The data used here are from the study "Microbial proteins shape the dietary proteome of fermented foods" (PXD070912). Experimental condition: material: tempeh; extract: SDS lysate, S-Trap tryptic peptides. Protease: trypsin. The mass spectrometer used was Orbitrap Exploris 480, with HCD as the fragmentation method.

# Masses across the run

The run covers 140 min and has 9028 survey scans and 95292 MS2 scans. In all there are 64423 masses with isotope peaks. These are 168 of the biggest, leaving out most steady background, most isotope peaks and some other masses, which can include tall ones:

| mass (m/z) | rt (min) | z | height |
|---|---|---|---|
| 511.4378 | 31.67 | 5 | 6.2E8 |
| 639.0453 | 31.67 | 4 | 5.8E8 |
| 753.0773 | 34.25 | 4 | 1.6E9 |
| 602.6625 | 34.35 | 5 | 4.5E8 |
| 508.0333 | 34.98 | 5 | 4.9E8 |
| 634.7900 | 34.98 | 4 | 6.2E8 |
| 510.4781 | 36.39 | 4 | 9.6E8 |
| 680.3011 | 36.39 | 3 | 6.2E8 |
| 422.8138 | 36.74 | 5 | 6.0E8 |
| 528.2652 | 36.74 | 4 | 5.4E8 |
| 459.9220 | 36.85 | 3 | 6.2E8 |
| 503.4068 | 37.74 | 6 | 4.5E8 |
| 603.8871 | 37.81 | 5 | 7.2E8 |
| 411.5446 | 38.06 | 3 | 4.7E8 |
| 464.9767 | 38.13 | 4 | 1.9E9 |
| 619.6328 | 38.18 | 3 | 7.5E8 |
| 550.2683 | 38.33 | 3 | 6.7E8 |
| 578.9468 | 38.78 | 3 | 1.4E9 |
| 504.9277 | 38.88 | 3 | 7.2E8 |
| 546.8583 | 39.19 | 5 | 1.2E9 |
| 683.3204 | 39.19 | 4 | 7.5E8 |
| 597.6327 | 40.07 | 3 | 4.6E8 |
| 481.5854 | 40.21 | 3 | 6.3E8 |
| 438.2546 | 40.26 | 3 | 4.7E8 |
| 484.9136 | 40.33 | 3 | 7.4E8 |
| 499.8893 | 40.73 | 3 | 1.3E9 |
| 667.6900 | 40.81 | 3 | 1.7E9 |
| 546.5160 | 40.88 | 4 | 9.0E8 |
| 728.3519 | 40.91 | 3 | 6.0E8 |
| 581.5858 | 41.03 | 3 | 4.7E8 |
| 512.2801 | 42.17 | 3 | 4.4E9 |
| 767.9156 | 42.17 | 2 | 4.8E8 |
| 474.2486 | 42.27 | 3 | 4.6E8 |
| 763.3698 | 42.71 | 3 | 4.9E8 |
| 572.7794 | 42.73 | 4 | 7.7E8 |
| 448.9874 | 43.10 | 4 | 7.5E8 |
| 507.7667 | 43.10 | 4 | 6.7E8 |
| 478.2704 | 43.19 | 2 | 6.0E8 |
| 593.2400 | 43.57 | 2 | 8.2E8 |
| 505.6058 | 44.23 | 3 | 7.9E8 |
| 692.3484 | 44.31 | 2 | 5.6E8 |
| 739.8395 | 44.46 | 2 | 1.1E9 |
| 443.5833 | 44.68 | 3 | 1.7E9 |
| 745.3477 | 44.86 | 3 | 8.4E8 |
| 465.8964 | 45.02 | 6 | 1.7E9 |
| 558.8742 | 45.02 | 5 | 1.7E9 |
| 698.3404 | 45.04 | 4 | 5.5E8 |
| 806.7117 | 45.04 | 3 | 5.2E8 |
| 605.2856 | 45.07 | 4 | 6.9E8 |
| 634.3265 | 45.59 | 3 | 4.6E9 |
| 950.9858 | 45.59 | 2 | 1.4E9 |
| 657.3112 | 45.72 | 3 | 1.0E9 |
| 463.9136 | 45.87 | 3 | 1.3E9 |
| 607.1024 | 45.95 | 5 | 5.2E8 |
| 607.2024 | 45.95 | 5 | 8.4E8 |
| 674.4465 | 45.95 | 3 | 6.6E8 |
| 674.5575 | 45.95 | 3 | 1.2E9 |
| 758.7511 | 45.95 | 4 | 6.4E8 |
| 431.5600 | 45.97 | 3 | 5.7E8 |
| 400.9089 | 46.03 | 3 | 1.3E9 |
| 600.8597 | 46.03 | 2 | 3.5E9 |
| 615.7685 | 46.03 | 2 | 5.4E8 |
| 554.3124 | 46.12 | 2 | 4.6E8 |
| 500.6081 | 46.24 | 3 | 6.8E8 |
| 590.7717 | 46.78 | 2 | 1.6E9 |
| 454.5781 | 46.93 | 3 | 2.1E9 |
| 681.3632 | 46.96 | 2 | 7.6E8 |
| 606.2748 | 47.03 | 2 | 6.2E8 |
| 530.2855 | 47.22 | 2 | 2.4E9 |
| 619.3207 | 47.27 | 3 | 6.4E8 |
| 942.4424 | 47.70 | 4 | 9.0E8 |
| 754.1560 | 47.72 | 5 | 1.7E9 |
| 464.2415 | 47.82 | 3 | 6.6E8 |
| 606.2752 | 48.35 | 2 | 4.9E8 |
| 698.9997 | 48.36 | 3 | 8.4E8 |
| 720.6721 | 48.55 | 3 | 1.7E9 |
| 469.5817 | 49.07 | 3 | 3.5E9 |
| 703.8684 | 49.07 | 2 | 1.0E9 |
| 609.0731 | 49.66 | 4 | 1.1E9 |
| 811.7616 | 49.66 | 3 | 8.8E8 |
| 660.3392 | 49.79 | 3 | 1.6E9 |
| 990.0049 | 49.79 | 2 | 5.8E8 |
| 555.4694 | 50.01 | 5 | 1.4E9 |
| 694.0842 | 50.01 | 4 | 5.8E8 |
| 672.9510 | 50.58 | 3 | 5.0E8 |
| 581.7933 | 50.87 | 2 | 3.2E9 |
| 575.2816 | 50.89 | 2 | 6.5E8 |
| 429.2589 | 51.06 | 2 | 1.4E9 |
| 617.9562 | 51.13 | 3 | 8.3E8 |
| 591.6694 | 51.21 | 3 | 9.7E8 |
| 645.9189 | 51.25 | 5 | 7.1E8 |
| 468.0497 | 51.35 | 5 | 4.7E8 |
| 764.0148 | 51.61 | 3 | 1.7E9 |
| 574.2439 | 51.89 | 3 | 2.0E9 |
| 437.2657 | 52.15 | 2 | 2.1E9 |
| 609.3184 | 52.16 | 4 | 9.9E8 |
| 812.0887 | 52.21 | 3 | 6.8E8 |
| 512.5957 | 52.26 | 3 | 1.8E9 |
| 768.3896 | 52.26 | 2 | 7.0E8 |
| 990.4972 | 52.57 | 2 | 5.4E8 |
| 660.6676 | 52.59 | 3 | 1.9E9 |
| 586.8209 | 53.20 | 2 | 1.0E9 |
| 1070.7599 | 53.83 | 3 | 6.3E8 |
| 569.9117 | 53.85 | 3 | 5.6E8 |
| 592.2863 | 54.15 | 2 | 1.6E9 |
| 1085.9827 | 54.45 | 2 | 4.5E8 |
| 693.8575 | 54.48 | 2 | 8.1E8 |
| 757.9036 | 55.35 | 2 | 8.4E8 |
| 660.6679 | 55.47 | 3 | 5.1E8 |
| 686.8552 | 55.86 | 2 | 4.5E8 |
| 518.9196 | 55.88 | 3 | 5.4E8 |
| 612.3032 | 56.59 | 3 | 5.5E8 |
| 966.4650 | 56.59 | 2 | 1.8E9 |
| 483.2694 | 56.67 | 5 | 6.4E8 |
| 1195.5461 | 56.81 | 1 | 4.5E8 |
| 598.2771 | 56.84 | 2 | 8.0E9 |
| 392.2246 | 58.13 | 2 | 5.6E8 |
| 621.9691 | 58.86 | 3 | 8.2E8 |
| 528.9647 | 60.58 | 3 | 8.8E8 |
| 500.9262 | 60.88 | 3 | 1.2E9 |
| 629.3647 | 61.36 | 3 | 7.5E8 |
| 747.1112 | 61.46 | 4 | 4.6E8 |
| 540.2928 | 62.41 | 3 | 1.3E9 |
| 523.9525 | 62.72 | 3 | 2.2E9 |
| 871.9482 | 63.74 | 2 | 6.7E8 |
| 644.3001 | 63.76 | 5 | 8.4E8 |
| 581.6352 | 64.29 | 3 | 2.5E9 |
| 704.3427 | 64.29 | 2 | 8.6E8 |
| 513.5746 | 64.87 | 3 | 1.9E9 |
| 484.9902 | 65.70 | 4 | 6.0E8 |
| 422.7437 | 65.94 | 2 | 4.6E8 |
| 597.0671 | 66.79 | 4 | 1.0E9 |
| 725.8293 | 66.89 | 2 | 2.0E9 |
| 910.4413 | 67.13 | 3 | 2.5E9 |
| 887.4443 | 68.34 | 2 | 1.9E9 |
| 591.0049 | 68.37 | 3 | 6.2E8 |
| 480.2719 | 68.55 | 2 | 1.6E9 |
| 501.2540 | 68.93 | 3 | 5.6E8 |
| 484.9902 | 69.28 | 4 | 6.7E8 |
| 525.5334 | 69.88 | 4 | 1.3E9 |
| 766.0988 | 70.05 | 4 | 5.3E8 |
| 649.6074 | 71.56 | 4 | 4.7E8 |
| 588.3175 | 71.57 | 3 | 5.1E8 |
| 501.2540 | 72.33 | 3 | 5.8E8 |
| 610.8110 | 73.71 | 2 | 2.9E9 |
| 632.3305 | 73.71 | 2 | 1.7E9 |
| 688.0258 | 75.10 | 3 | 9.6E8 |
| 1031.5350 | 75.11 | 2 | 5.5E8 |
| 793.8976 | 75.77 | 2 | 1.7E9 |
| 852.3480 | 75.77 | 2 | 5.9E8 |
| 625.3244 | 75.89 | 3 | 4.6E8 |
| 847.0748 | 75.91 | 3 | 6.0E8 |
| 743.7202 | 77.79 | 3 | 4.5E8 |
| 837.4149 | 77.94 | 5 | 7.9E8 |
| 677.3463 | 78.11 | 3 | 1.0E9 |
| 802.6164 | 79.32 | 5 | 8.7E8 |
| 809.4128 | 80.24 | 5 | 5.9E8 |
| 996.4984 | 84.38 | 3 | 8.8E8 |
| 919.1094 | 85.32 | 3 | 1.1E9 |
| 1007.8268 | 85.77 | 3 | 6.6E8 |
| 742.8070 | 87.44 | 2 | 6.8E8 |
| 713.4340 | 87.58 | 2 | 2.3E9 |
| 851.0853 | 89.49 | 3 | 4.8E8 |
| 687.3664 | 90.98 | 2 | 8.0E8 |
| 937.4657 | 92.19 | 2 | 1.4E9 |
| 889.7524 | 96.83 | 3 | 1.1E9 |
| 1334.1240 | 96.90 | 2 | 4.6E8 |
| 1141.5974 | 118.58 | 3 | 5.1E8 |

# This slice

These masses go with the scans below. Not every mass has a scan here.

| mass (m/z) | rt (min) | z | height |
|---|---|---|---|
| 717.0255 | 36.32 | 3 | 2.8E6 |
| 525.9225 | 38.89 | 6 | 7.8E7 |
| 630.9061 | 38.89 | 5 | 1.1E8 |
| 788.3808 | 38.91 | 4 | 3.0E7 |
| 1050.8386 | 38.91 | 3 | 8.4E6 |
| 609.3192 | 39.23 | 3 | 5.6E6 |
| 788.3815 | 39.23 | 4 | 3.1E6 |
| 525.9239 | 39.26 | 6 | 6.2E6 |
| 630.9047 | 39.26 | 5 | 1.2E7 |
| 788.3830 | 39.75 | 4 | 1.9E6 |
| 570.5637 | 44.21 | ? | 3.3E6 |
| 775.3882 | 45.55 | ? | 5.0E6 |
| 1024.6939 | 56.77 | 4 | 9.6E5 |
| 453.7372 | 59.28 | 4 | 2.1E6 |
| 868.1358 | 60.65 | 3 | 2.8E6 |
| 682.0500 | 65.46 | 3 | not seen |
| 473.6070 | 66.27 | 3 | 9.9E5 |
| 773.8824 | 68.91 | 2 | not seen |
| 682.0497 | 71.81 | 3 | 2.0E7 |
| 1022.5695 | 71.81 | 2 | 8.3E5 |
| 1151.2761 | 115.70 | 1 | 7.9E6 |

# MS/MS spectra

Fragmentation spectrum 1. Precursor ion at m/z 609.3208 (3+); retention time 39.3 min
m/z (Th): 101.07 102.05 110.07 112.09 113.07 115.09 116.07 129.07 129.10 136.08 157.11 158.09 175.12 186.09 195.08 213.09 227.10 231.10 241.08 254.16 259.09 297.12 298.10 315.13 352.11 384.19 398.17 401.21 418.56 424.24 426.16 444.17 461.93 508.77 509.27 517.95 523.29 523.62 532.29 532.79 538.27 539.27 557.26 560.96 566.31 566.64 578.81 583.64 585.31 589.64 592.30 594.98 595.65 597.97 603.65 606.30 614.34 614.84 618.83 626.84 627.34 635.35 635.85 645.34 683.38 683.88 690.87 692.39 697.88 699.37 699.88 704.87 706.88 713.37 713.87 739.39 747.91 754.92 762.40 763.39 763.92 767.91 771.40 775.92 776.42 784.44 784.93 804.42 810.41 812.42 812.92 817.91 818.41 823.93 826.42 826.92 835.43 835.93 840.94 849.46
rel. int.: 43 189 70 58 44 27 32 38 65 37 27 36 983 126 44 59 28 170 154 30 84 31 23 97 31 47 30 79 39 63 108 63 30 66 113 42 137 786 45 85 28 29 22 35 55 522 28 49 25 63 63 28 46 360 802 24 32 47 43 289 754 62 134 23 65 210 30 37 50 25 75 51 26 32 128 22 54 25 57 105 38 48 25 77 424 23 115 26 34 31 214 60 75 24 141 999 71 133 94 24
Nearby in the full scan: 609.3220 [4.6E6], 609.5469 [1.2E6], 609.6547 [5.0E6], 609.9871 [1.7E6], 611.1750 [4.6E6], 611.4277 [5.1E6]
Interpreted peaks:
ion	m/z
y1 +R	175.12
y3 +PE	401.21
y4 +H	538.27
y6 +PQ	763.39
y8(2+) +PR	508.77
y10(2+) +PR	635.35
y13(3+) +GQI	523.29
y14(3+) +E	566.31
b2 +EE	259.09
b4 +GQ	444.17
b5 +I	557.26
b7 +PR	810.41
b9(2+) +PR	532.29
b12(2+) +PQH	713.37
b14(2+) +PE	826.42
y1-H2O	157.11
y1-NH3	158.09
y3-NH3	384.19
y10-NH3(2+)	626.84
y11-NH3(2+)	683.38
y13-NH3(2+)	775.92
b2-H2O	241.08
b3-H2O	298.10
b4-H2O	426.16
b14-NH3(2+)	817.91
a1	102.05
a2	231.10
int. EGQ-H2O	297.12
int. EGQ	315.13
immonium Q	101.07
immonium H	110.07
immonium R-NH3	112.09
b14-NH3(2+) iso1	818.41
Assignment: EEGQIPRPRPQHPER (confident, 99%)

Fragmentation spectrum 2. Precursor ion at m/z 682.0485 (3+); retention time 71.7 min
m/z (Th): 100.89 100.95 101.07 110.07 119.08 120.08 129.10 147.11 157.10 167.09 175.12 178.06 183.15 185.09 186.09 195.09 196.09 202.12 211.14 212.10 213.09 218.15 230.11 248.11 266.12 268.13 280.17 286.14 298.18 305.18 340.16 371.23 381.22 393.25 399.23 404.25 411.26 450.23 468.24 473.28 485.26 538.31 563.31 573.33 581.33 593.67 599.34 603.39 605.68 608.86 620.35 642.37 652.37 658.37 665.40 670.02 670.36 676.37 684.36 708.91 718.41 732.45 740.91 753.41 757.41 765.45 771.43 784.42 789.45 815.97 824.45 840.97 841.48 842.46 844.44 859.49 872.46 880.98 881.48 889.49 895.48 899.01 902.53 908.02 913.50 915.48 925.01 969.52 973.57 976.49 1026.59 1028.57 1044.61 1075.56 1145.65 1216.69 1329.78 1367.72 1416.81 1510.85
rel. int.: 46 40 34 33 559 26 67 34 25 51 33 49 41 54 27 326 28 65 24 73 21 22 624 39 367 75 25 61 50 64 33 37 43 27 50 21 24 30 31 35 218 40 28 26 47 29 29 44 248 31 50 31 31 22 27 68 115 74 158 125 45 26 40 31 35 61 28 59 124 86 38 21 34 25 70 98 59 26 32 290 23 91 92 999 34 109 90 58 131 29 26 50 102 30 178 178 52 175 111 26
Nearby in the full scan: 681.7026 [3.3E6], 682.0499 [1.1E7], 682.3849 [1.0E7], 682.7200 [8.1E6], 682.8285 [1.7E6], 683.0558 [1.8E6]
Interpreted peaks:
ion	m/z
y1 +K	147.11
y2 +A	218.15
y3 +S	305.18
y4 +V	404.25
y6 +KA	603.39
y7 +D	718.41
y8 +A	789.45
y9 +I	902.53
y10 +A	973.57
y11 +A	1044.61
y12 +T	1145.65
y12(2+)	573.33
y13 +A	1216.69
y13(2+)	608.86
y14 +L	1329.78
y15 +S	1416.81
y15(2+)	708.91
y16(2+) +I	765.45
y17(2+) +T	815.97
y18(2+) +S	859.49
y19(2+) +P	908.02
y19(3+)	605.68
b2 +TQ	230.11
y1-H2O	129.10
y11-H2O	1026.59
y19-H2O(2+)	899.01
b2-H2O	212.10
b2-NH3	213.09
b9-H2O	881.48
a2	202.12
p-NH3(3+)	676.37
int. PS-CO	157.10
int. PS	185.09
int. PST-H2O	268.13
int. PST	286.14
int. PSTI	399.23
int. PSTISL	599.34
immonium Q	101.07
Assignment: TQPSTISLATAAIADKAVSAK (confident, 99%)

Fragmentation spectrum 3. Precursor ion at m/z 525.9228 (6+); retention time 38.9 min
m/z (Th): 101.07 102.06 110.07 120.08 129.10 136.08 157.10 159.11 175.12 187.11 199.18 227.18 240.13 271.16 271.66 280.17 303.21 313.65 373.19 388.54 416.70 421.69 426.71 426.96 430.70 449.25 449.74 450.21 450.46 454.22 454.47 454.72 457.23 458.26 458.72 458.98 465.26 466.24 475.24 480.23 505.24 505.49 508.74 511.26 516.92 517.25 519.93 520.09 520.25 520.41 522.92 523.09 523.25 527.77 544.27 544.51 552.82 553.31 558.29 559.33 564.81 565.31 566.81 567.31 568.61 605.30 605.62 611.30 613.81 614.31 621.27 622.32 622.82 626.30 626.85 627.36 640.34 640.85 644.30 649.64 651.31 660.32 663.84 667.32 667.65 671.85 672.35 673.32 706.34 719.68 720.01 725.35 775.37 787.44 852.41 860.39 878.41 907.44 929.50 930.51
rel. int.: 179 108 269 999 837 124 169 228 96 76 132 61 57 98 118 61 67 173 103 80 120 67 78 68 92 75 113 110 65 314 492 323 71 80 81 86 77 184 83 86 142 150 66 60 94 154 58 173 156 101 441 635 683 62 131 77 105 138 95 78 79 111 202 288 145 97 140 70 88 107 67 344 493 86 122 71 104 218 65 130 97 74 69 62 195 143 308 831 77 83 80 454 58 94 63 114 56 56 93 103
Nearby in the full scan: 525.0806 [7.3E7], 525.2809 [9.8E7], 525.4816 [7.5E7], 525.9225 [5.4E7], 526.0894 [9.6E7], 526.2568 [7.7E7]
Interpreted peaks:
ion	m/z
y1 +R	175.12
y2 +K	303.21
y4 +QQ	559.33
y4(2+)	280.17
y6 +LD	787.44
y7(2+) +Q	458.26
y11(3+)	480.23
y12(3+) +Q	522.92
y13(2+) +H	852.41
y13(3+)	568.61
y14(3+) +Q	611.30
y15(3+) +D	649.64
y16(3+) +A	673.32
y17(3+) +V	706.34
y18(3+) +G	725.35
b5	644.30
b7 +FS	878.41
b12(2+)	660.32
y4-NH3(2+)	271.66
y7-H2O(2+)	449.25
y7-NH3(2+)	449.74
y12-NH3(2+)	775.37
y14-H2O(2+)	907.44
b2-H2O	240.13
b4-H2O	511.26
b5-H2O	626.30
b5-H2O(2+)	313.65
b7-H2O	860.39
b7-H2O(2+)	430.70
b9-H2O(2+)	508.74
b12-H2O(2+)	651.31
a1	102.06
p-NH3(6+)	523.09
immonium Q	101.07
immonium H	110.07
immonium F	120.08
p-NH3(6+) iso1	523.25
Assignment: EKDRDFSVGVADQHQQEEHQLDQQKR (confident, 99%)

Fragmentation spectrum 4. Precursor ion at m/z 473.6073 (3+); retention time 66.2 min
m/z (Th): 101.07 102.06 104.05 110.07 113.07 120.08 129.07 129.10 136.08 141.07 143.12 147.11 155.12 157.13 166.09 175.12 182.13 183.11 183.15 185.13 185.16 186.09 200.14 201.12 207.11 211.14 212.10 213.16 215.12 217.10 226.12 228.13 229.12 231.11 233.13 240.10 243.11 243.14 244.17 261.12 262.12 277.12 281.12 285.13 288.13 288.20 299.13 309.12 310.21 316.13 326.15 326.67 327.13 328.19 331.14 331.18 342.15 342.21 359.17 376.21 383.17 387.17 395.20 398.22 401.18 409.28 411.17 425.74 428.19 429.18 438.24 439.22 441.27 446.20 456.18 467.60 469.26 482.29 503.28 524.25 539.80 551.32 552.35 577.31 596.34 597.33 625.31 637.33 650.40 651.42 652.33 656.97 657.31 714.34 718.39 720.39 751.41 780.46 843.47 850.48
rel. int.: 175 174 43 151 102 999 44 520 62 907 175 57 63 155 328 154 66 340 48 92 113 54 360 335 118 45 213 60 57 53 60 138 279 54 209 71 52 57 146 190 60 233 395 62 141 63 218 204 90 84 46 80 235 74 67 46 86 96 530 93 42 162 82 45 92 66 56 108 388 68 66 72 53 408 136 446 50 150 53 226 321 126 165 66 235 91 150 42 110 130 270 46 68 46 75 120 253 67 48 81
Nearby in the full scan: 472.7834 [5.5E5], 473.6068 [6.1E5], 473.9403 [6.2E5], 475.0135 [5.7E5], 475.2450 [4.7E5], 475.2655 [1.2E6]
Interpreted peaks:
ion	m/z
y1 +R	175.12
y3 +YG	395.20
y4 +E	524.25
y5(2+) +K	326.67
y6 +V	751.41
y6(2+)	376.21
y7 +V	850.48
y7(2+)	425.74
y8(2+) +L	482.29
y9(2+) +D	539.80
y10(2+) +I	596.34
b2 +QV	228.13
b4-H2O	438.24
b4-NH3	439.22
b5-H2O	551.32
a1	101.07
a2	200.14
p-H2O(3+)	467.60
int. VID	328.19
int. VIDL	441.27
immonium E	102.06
immonium Y	136.08
Assignment: QVIDLVVKEYGR (confident, 99%)

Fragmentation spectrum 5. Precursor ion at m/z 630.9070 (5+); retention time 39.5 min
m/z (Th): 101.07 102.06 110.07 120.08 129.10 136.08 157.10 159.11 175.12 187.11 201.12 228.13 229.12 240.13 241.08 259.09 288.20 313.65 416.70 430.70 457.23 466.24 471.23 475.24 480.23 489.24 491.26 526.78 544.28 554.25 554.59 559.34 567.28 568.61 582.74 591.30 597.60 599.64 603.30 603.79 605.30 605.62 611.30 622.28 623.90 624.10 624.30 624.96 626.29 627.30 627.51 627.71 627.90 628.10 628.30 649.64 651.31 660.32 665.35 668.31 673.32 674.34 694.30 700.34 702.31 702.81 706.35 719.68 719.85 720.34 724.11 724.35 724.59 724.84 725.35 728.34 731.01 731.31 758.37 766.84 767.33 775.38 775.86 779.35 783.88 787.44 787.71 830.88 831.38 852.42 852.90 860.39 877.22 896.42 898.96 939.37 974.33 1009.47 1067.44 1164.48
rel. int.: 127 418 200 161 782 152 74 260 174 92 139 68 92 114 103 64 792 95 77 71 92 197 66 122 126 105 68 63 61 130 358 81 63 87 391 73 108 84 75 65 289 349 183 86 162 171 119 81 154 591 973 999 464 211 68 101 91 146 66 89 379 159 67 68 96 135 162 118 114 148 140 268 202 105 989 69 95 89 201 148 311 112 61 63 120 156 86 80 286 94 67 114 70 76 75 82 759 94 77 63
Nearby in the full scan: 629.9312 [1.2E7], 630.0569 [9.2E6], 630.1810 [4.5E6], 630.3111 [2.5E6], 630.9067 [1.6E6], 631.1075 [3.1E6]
Same neutral mass as scan 3, at another charge. The peaks in common include scan 3's y11(3+), y13(2+), y13(3+), y14(3+), y15(3+), y16(3+), y17(3+) and y18(3+).
Interpreted peaks:
ion	m/z
y1 +R	175.12
y6	787.44
y8(2+) +HQ	526.78
y9(2+) +E	591.30
y11(2+) +QE	719.85
y11(3+)	480.23
y12(2+) +Q	783.88
y13(2+) +H	852.42
y13(3+)	568.61
y14(3+) +Q	611.30
y15(3+) +D	649.64
y16(2+) +A	1009.47
y16(3+)	673.32
y17(3+) +V	706.35
y18(3+) +G	725.35
y19(3+) +V	758.37
b8(2+)	489.24
b10(2+) +GV	567.28
b12(2+) +AD	660.32
b13(2+) +Q	724.35
y12-NH3(2+)	775.38
b2-H2O	240.13
b5-H2O	626.29
b5-H2O(2+)	313.65
b7-H2O	860.39
b7-H2O(2+)	430.70
b12-H2O(2+)	651.31
a1	102.06
p-H2O(5+)	627.30
p-NH3(5+)	627.51
int. GVA	228.13
immonium Q	101.07
immonium H	110.07
immonium F	120.08
p-NH3(5+) iso1	627.71
p-NH3(5+) iso2	627.90
p-NH3(5+) iso3	628.10
Assignment: EKDRDFSVGVADQHQQEEHQLDQQKR (confident, 99%)

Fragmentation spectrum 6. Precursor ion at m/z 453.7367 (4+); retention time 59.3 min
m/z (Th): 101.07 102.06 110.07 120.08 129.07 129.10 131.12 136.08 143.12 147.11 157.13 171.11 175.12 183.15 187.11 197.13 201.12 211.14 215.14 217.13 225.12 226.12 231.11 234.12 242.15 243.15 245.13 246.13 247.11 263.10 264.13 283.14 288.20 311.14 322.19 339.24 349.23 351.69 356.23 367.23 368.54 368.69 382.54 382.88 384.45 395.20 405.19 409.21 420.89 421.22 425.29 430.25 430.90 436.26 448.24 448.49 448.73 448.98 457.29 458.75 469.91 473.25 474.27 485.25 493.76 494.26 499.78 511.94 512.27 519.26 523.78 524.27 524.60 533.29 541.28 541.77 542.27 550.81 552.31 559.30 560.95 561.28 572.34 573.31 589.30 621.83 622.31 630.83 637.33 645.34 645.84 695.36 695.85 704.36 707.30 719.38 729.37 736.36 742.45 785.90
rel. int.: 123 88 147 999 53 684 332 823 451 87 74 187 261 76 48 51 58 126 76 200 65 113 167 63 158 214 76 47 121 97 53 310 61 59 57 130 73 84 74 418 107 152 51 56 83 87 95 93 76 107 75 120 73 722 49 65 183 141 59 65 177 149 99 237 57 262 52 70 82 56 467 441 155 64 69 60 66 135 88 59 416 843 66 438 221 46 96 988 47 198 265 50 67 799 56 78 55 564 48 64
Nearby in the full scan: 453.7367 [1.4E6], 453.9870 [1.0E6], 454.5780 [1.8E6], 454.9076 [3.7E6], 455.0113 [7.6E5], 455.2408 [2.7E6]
Interpreted peaks:
ion	m/z
y1 +R	175.12
y5(2+)	351.69
y6(2+) +D	409.21
y7(2+) +K	473.25
y8(2+) +T	523.78
y9(2+) +V	573.31
y9(3+)	382.54
y10(2+) +D	630.83
y10(3+)	420.89
y11(2+) +F	704.36
y11(3+)	469.91
y12(2+) +Y	785.90
b2 +LQ	242.15
y10-H2O(2+)	621.83
y10-NH3(2+)	622.31
y11-H2O(2+)	695.36
y11-NH3(2+)	695.85
b2-NH3	225.12
immonium Q	101.07
immonium F	120.08
immonium Y	136.08
y9(3+) iso1	382.88
Assignment: LQYFDVTKDRNWAR (confident, 98%)

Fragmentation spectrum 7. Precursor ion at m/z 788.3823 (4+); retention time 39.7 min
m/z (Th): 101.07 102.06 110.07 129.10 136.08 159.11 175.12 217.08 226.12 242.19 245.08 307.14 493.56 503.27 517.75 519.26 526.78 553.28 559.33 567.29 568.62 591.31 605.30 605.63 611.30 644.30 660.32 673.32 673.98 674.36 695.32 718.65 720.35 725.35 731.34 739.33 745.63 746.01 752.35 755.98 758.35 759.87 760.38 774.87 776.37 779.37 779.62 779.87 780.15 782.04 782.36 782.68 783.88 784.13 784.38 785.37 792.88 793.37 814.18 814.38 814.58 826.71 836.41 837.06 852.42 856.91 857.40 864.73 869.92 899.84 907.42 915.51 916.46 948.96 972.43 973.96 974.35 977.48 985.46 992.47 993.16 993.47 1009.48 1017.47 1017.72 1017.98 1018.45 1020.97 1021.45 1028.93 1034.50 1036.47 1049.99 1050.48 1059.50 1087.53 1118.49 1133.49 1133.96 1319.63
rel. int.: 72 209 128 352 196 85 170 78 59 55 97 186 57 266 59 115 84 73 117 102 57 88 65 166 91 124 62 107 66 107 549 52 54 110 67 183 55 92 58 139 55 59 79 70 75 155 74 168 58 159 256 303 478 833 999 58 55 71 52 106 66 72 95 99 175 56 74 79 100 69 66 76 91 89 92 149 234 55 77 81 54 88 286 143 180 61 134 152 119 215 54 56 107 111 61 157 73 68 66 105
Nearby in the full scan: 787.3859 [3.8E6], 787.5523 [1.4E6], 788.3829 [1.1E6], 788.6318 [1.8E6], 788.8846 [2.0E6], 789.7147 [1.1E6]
The same neutral mass as scan 5, at another charge and at about the same time. The peaks in common include scan 5's y9(2+), y12(2+), y13(2+), y13(3+), y14(3+), y16(2+), y16(3+) and y18(3+).
Interpreted peaks:
ion	m/z
y1 +R	175.12
y4 +QQK	559.33
y5 +D	674.36
y7 +QL	915.51
y8(2+) +H	526.78
y9(2+) +E	591.31
y12(2+) +QQE	783.88
y13(2+) +H	852.42
y13(3+)	568.62
y14(2+) +Q	916.46
y14(3+)	611.30
y15(2+) +D	973.96
y16(2+) +A	1009.48
y16(3+)	673.32
y18(2+) +GV	1087.53
y18(3+)	725.35
y21(3+) +FSV	836.41
b5	644.30
b8 +FSV	977.48
b9 +G	1034.50
b9(2+)	517.75
b10(2+) +V	567.29
b12 +AD	1319.63
b12(2+)	660.32
b14(2+) +QH	792.88
b15(2+) +Q	856.91
b17(2+) +QE	985.46
b18(2+) +E	1049.99
b19(3+) +H	746.01
b22(3+) +QLD	864.73
b23(3+) +Q	907.42
b9-NH3	1017.47
a1	102.06
p-NH3(4+)	784.13
immonium Q	101.07
immonium H	110.07
p-NH3(4+) iso1	784.38
b14(2+) iso1	793.37
Assignment: EKDRDFSVGVADQHQQEEHQLDQQKR (probable, 95%)

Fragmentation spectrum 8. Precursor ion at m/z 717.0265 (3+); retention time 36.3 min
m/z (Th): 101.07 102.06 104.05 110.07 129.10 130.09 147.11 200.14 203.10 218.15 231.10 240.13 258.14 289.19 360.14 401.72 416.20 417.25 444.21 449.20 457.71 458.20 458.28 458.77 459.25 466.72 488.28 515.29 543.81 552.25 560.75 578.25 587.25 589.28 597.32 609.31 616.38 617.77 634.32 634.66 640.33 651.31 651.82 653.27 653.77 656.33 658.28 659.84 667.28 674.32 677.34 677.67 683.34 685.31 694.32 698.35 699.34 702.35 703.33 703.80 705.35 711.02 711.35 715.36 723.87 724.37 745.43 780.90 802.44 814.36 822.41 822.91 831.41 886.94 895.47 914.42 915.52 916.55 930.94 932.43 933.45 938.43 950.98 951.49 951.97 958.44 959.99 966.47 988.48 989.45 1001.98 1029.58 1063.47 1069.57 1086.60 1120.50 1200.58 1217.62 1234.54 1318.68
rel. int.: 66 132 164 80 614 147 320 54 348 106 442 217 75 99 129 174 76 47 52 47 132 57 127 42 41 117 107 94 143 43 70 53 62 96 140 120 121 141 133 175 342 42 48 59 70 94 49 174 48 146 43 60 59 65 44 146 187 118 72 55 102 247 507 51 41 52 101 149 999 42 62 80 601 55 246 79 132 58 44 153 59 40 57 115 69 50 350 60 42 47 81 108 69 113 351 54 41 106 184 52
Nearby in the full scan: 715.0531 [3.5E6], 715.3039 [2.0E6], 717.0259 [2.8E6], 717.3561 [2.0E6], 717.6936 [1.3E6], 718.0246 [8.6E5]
Interpreted peaks:
ion	m/z
y1 +K	147.11
y2 +A	218.15
y3 +A	289.19
y4 +Q	417.25
y5 +A	488.28
y6 +K	616.38
y7 +E	745.43
y8 +G	802.44
y8(2+)	401.72
y9 +I	915.52
y10 +N	1029.58
y10(2+)	515.29
y11 +G	1086.60
y12 +M	1217.62
y12(2+)	609.31
y13 +T	1318.68
y13(2+)	659.84
y14(2+) +Q	723.87
y15(2+) +N	780.90
y16(2+) +T	831.41
y17(2+) +K	895.47
y17(3+)	597.32
y18(2+) +E	959.99
y18(3+)	640.33
y19(3+) +E	683.34
b2 +TE	231.10
b3 +E	360.14
b5 +KT	589.28
b6 +N	703.33
b7(2+) +Q	416.20
b8 +T	932.43
b8(2+)	466.72
b9 +M	1063.47
b10 +G	1120.50
b10(2+)	560.75
b11 +N	1234.54
b11(2+)	617.77
b12(2+) +I	674.32
b17(2+)	930.94
b18(2+) +A	966.47
b19(2+) +A	1001.98
y1-H2O	129.10
y1-NH3	130.09
y2-H2O	200.14
y11-NH3	1069.57
y14-NH3(2+)	715.36
y16-H2O(2+)	822.41
y16-NH3(2+)	822.91
y17-NH3(2+)	886.94
y18-H2O(2+)	950.98
y18-NH3(2+)	951.49
b6-H2O	685.31
b7-NH3	814.36
b8-H2O	914.42
b8-H2O(2+)	457.71
b8-NH3(2+)	458.20
b10-NH3(2+)	552.25
b13-NH3(2+)	694.32
a2	203.10
p-H2O(3+)	711.02
p-NH3(3+)	711.35
int. EK-H2O	240.13
int. EK	258.14
immonium Q	101.07
immonium E	102.06
immonium M	104.05
y14(2+) iso1	724.37
Assignment: TEEKTNQTMGNIGEKAQAAK (confident, 99%)

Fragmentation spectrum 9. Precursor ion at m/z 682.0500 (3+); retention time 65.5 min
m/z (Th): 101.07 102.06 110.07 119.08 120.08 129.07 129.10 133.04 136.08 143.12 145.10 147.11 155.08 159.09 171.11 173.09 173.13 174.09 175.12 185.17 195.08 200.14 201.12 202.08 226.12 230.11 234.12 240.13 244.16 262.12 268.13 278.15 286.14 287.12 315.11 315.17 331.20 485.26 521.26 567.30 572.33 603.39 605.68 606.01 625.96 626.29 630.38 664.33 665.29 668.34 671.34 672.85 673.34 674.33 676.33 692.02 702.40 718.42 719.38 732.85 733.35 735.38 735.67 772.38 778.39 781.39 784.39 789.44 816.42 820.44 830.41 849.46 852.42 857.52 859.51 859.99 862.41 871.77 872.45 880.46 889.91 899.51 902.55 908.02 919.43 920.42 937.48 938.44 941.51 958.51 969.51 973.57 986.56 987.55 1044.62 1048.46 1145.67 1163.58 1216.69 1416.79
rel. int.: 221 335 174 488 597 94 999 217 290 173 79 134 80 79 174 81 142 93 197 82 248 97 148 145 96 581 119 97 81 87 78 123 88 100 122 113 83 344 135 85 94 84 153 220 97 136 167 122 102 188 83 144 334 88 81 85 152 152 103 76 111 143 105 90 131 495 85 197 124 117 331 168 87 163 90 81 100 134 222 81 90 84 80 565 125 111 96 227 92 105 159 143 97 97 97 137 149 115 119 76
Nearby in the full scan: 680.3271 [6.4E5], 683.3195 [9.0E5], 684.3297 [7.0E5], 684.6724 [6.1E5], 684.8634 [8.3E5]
The same precursor as scan 2, but 6 min earlier. Shared peaks include scan 2's y9, y10, y11, y12, y13, y15, y19(2+) and y19(3+).
Interpreted peaks:
ion	m/z
y1 +K	147.11
y6	603.39
y7 +D	718.42
y8 +A	789.44
y9 +I	902.55
y10 +A	973.57
y11 +A	1044.62
y12 +T	1145.67
y13 +A	1216.69
y15 +SL	1416.79
y19(2+)	908.02
y19(3+)	605.68
b2 +TQ	230.11
y1-H2O	129.10
y2-H2O	200.14
y2-NH3	201.12
y19-NH3(2+)	899.51
immonium Q	101.07
y19(3+) iso1	606.01
Assignment: TQPSTISLATAAIADKAVSAK (confident, 99%)

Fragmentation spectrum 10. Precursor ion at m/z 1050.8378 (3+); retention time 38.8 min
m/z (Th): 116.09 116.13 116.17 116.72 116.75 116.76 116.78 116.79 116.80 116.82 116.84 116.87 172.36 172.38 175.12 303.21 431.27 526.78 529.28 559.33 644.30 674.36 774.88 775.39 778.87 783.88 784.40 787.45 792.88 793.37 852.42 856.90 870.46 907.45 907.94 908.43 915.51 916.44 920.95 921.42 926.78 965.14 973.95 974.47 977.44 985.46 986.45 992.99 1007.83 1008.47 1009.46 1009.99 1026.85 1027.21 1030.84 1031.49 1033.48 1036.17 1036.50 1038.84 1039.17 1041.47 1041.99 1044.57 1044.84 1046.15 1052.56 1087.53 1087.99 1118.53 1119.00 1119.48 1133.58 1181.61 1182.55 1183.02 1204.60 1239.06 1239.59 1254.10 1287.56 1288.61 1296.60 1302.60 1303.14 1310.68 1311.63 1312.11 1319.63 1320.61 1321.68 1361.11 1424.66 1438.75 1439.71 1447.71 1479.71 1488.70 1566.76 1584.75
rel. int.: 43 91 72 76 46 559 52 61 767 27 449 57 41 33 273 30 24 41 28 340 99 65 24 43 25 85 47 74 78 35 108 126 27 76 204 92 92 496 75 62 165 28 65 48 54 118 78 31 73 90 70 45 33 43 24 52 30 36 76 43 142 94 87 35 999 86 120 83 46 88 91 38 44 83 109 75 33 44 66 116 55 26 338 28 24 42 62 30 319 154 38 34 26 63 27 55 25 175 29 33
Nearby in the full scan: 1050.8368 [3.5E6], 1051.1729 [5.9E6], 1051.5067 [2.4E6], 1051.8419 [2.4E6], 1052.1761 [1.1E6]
The same neutral mass as scan 3, in a different charge state and at about the same time. Shared peaks include scan 3's b5, y1, y2, y4, y6 and y13(2+).
Interpreted peaks:
ion	m/z
y1 +R	175.12
y2 +K	303.21
y3 +Q	431.27
y4 +Q	559.33
y5 +D	674.36
y6 +L	787.45
y7 +Q	915.51
y8 +H	1052.56
y8(2+)	526.78
y9 +E	1181.61
y12 +QQE	1566.76
y12(2+)	783.88
y13(2+) +H	852.42
y14(2+) +Q	916.44
y15(2+) +D	973.95
y16(2+) +A	1009.46
y18(2+) +GV	1087.53
y21(2+) +FSV	1254.10
y22(2+) +D	1311.63
y23(3+) +R	926.78
y25(3+) +KD	1007.83
b4	529.28
b5 +D	644.30
b10	1133.58
b11 +A	1204.60
b12 +D	1319.63
b14 +QH	1584.75
b14(2+)	792.88
b15(2+) +Q	856.90
b16(2+) +Q	920.95
b17(2+) +E	985.46
b19(2+) +EH	1118.53
b20(2+) +Q	1182.55
b21(2+) +L	1239.06
b22(2+) +D	1296.60
b24(2+) +QQ	1424.66
b25(2+) +K	1488.70
y12-H2O(2+)	774.88
y14-H2O(2+)	907.45
y14-NH3(2+)	907.94
b12-NH3	1302.60
b18-NH3(2+)	1041.47
b22-H2O(2+)	1287.56
b25-H2O(2+)	1479.71
p-H2O(3+)	1044.84
Assignment: EKDRDFSVGVADQHQQEEHQLDQQKR (confident, 99%)

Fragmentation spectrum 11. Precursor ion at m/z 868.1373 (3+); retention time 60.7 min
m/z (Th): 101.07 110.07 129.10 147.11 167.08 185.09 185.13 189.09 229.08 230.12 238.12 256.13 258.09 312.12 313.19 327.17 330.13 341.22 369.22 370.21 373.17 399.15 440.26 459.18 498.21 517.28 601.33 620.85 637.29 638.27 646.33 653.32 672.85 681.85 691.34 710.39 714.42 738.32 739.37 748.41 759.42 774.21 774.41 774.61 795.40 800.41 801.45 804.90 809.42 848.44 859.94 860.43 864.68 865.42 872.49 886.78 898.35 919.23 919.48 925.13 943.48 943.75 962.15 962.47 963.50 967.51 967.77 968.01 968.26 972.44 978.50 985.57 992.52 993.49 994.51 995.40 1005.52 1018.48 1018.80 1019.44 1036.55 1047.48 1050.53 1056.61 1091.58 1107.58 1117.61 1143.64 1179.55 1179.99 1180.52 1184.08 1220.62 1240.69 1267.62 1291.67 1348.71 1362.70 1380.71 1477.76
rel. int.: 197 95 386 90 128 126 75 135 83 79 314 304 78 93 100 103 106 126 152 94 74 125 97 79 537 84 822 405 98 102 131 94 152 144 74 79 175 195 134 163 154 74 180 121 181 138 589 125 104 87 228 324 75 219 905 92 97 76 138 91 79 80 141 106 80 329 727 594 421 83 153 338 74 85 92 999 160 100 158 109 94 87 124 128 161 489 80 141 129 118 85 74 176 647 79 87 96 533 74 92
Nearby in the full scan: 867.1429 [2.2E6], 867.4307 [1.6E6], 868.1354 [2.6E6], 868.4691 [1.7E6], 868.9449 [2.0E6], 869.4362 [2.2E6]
Interpreted peaks:
ion	m/z
y1 +K	147.11
y6	601.33
y7 +L	714.42
y8 +S	801.45
y9 +A	872.49
y10 +I	985.57
y11 +A	1056.61
y12 +S	1143.64
y13 +P	1240.69
y13(2+)	620.85
y16(2+) +PSA	748.41
b2 +LA	185.13
b3 +Q	313.19
b4 +G	370.21
b7 +PGE	653.32
b11	1036.55
b12 +A	1107.58
b14 +PS	1291.67
b14(2+)	646.33
b15 +A	1362.70
b15(2+)	681.85
b18(2+) +PSA	809.42
y1-H2O	129.10
b15-H2O(2+)	672.85
b18-H2O(2+)	800.41
int. PSA-H2O	238.12
int. PSA	256.13
int. PSAA	327.17
int. PSAI	369.22
immonium Q	101.07
Assignment: LAQGPGEKPSAAPSAPSAIASLPAQASK (confident, 99%)
Looks chimeric with: KMEKELINLATMC[Carbamidomethyl]R, 2+, precursor 868.95. Ions: b4 517.28, y9 1091.58, y10 1220.62, y11 1348.71, y12 1477.76

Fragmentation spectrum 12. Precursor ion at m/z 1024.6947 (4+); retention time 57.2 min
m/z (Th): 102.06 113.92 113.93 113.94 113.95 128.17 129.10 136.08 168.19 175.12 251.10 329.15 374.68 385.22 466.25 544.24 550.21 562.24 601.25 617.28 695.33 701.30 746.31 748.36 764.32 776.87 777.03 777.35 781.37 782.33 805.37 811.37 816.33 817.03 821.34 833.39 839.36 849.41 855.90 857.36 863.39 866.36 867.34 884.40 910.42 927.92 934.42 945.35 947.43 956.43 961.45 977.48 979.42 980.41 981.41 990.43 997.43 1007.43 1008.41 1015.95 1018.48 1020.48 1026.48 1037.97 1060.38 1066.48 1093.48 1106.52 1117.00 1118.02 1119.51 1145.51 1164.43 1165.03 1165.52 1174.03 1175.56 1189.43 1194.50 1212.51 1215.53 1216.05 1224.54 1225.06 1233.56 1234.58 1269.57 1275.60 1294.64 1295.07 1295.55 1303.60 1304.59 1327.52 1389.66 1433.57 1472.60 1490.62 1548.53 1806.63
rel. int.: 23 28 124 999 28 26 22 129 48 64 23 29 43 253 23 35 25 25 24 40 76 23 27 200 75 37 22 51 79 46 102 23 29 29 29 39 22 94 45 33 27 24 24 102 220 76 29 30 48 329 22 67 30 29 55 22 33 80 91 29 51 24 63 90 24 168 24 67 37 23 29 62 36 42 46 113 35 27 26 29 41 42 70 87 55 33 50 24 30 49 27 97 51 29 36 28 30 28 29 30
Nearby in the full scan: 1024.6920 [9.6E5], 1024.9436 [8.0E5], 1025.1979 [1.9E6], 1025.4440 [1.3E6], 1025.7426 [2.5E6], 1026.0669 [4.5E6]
Interpreted peaks:
ion	m/z
y1 +R	175.12
y4 +AGY	466.25
y7 +HTE	833.39
y9 +GA	961.45
y10 +G	1018.48
y11 +T	1119.51
y12 +N	1233.56
y12(2+)	617.28
y14 +GV	1389.66
y14(2+)	695.33
y15(2+) +Y	776.87
y16(2+) +G	805.37
y17(2+) +T	855.90
y18(2+) +G	884.40
y19(2+) +S	927.92
y20(2+) +G	956.43
y21(2+) +Y	1037.97
y22(2+) +G	1066.48
y23(2+) +T	1117.00
y24(2+) +G	1145.51
y25(2+) +G	1174.03
y26(2+) +T	1224.54
y28(2+) +GT	1303.60
b7	562.24
b9 +GY	782.33
b10 +G	839.36
b12 +GT	997.43
b15 +GGT	1212.51
b16 +D	1327.52
b17 +Y	1490.62
y12-H2O	1215.53
y20-H2O(2+)	947.43
y25-H2O(2+)	1165.03
y25-NH3(2+)	1165.52
y26-NH3(2+)	1216.05
y28-NH3(2+)	1295.07
b4-H2O	329.15
b7-H2O	544.24
b8-H2O	601.25
b9-H2O	764.32
b10-H2O	821.34
b12-H2O	979.42
b15-H2O	1194.50
b17-H2O	1472.60
immonium E	102.06
immonium Y	136.08
Assignment: SGTTGGTGYGGTGGTDYGTTGGTGYGSGTGYGVNTGGAHTEAGYR (probable, 90%)

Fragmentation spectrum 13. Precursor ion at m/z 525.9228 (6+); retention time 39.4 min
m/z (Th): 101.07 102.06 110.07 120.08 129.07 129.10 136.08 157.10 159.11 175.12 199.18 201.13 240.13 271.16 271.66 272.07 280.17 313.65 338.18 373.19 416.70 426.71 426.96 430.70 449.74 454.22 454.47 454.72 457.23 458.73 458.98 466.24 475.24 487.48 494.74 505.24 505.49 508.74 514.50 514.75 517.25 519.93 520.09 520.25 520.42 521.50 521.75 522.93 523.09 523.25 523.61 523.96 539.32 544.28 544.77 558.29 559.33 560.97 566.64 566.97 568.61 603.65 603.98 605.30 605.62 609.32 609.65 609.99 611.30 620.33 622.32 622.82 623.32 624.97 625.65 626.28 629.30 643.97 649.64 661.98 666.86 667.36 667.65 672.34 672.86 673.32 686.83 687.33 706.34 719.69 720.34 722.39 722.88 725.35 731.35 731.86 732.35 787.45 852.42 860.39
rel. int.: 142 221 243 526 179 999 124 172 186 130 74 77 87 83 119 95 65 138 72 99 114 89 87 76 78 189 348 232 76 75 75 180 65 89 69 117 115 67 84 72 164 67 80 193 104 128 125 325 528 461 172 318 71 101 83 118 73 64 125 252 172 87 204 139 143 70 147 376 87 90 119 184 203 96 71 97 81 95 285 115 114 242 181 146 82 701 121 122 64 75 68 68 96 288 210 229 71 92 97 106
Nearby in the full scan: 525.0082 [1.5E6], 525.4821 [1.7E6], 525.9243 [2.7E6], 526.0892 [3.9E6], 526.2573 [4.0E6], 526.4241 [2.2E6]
Same precursor as scan 3 and at about the same time. Shared peaks include that scan's y12(3+), y13(2+), y13(3+), y14(3+), y15(3+), y16(3+), y17(3+) and y18(3+).
Interpreted peaks:
ion	m/z
y1 +R	175.12
y4 +QQK	559.33
y4(2+)	280.17
y6 +LD	787.45
y12(3+)	522.93
y13(2+) +H	852.42
y13(3+)	568.61
y14(3+) +Q	611.30
y15(3+) +D	649.64
y16(3+) +A	673.32
y17(3+) +V	706.34
y18(3+) +G	725.35
y4-NH3(2+)	271.66
y7-NH3(2+)	449.74
b2-H2O	240.13
b5-H2O	626.28
b5-H2O(2+)	313.65
b7-H2O	860.39
b7-H2O(2+)	430.70
b9-H2O(2+)	508.74
a1	102.06
p-NH3(6+)	523.09
immonium Q	101.07
immonium H	110.07
immonium F	120.08
p-NH3(6+) iso1	523.25
Assignment: EKDRDFSVGVADQHQQEEHQLDQQKR (probable, 90%)

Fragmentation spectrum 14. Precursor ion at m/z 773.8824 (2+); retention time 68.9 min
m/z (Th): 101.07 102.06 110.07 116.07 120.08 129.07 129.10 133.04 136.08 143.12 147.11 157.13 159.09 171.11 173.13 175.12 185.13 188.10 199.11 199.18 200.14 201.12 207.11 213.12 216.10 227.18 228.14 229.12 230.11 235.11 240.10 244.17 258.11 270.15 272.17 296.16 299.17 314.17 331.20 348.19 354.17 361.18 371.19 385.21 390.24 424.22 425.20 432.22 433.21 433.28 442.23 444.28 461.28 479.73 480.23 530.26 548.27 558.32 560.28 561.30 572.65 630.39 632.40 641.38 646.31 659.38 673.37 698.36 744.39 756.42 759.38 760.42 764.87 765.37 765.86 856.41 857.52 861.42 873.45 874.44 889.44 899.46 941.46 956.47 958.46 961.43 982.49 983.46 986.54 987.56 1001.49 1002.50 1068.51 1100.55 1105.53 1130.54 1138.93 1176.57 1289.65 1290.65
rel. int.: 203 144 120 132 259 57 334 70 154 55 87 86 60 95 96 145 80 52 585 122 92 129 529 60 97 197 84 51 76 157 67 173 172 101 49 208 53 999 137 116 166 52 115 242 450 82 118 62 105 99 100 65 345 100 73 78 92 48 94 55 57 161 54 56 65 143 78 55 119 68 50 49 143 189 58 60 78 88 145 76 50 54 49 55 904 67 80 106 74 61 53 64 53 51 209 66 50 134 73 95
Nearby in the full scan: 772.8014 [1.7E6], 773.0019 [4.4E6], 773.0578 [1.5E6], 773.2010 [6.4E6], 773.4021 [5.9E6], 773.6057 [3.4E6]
Interpreted peaks:
ion	m/z
y1 +R	175.12
y8	861.42
y9 +P	958.46
y9(2+)	479.73
y10 +F	1105.53
y11 +A	1176.57
y12 +L	1289.65
b2 +QE	258.11
b3 +L	371.19
b4 +A	442.23
b2-H2O	240.10
b3-NH3	354.17
b4-H2O	424.22
b4-NH3	425.20
a1	101.07
a2	230.11
p-H2O(2+)	764.87
p-NH3(2+)	765.37
int. GSA	216.10
int. ELA-H2O	296.16
int. ELA	314.17
immonium E	102.06
immonium F	120.08
y12 iso1	1290.65
Assignment: QELAFPGSAQDVER (confident, 99%)

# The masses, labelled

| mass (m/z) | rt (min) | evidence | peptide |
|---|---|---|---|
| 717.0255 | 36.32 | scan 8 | TEEKTNQTMGNIGEKAQAAK |
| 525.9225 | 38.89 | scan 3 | EKDRDFSVGVADQHQQEEHQLDQQKR |
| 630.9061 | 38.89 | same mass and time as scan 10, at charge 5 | EKDRDFSVGVADQHQQEEHQLDQQKR |
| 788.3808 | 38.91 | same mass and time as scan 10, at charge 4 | EKDRDFSVGVADQHQQEEHQLDQQKR |
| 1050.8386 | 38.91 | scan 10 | EKDRDFSVGVADQHQQEEHQLDQQKR |
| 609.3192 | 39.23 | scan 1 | EEGQIPRPRPQHPER |
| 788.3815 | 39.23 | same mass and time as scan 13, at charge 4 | EKDRDFSVGVADQHQQEEHQLDQQKR |
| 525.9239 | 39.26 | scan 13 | EKDRDFSVGVADQHQQEEHQLDQQKR |
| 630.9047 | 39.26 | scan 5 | EKDRDFSVGVADQHQQEEHQLDQQKR |
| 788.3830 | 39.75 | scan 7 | EKDRDFSVGVADQHQQEEHQLDQQKR |
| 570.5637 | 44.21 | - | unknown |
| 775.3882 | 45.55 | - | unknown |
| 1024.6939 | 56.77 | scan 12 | SGTTGGTGYGGTGGTDYGTTGGTGYGSGTGYGVNTGGAHTEAGYR |
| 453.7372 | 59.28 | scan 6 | LQYFDVTKDRNWAR |
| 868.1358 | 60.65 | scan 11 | LAQGPGEKPSAAPSAPSAIASLPAQASK |
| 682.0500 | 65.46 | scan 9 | TQPSTISLATAAIADKAVSAK |
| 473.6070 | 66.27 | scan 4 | QVIDLVVKEYGR |
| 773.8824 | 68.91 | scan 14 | QELAFPGSAQDVER |
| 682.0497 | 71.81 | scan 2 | TQPSTISLATAAIADKAVSAK |
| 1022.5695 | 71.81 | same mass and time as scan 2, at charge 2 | TQPSTISLATAAIADKAVSAK |
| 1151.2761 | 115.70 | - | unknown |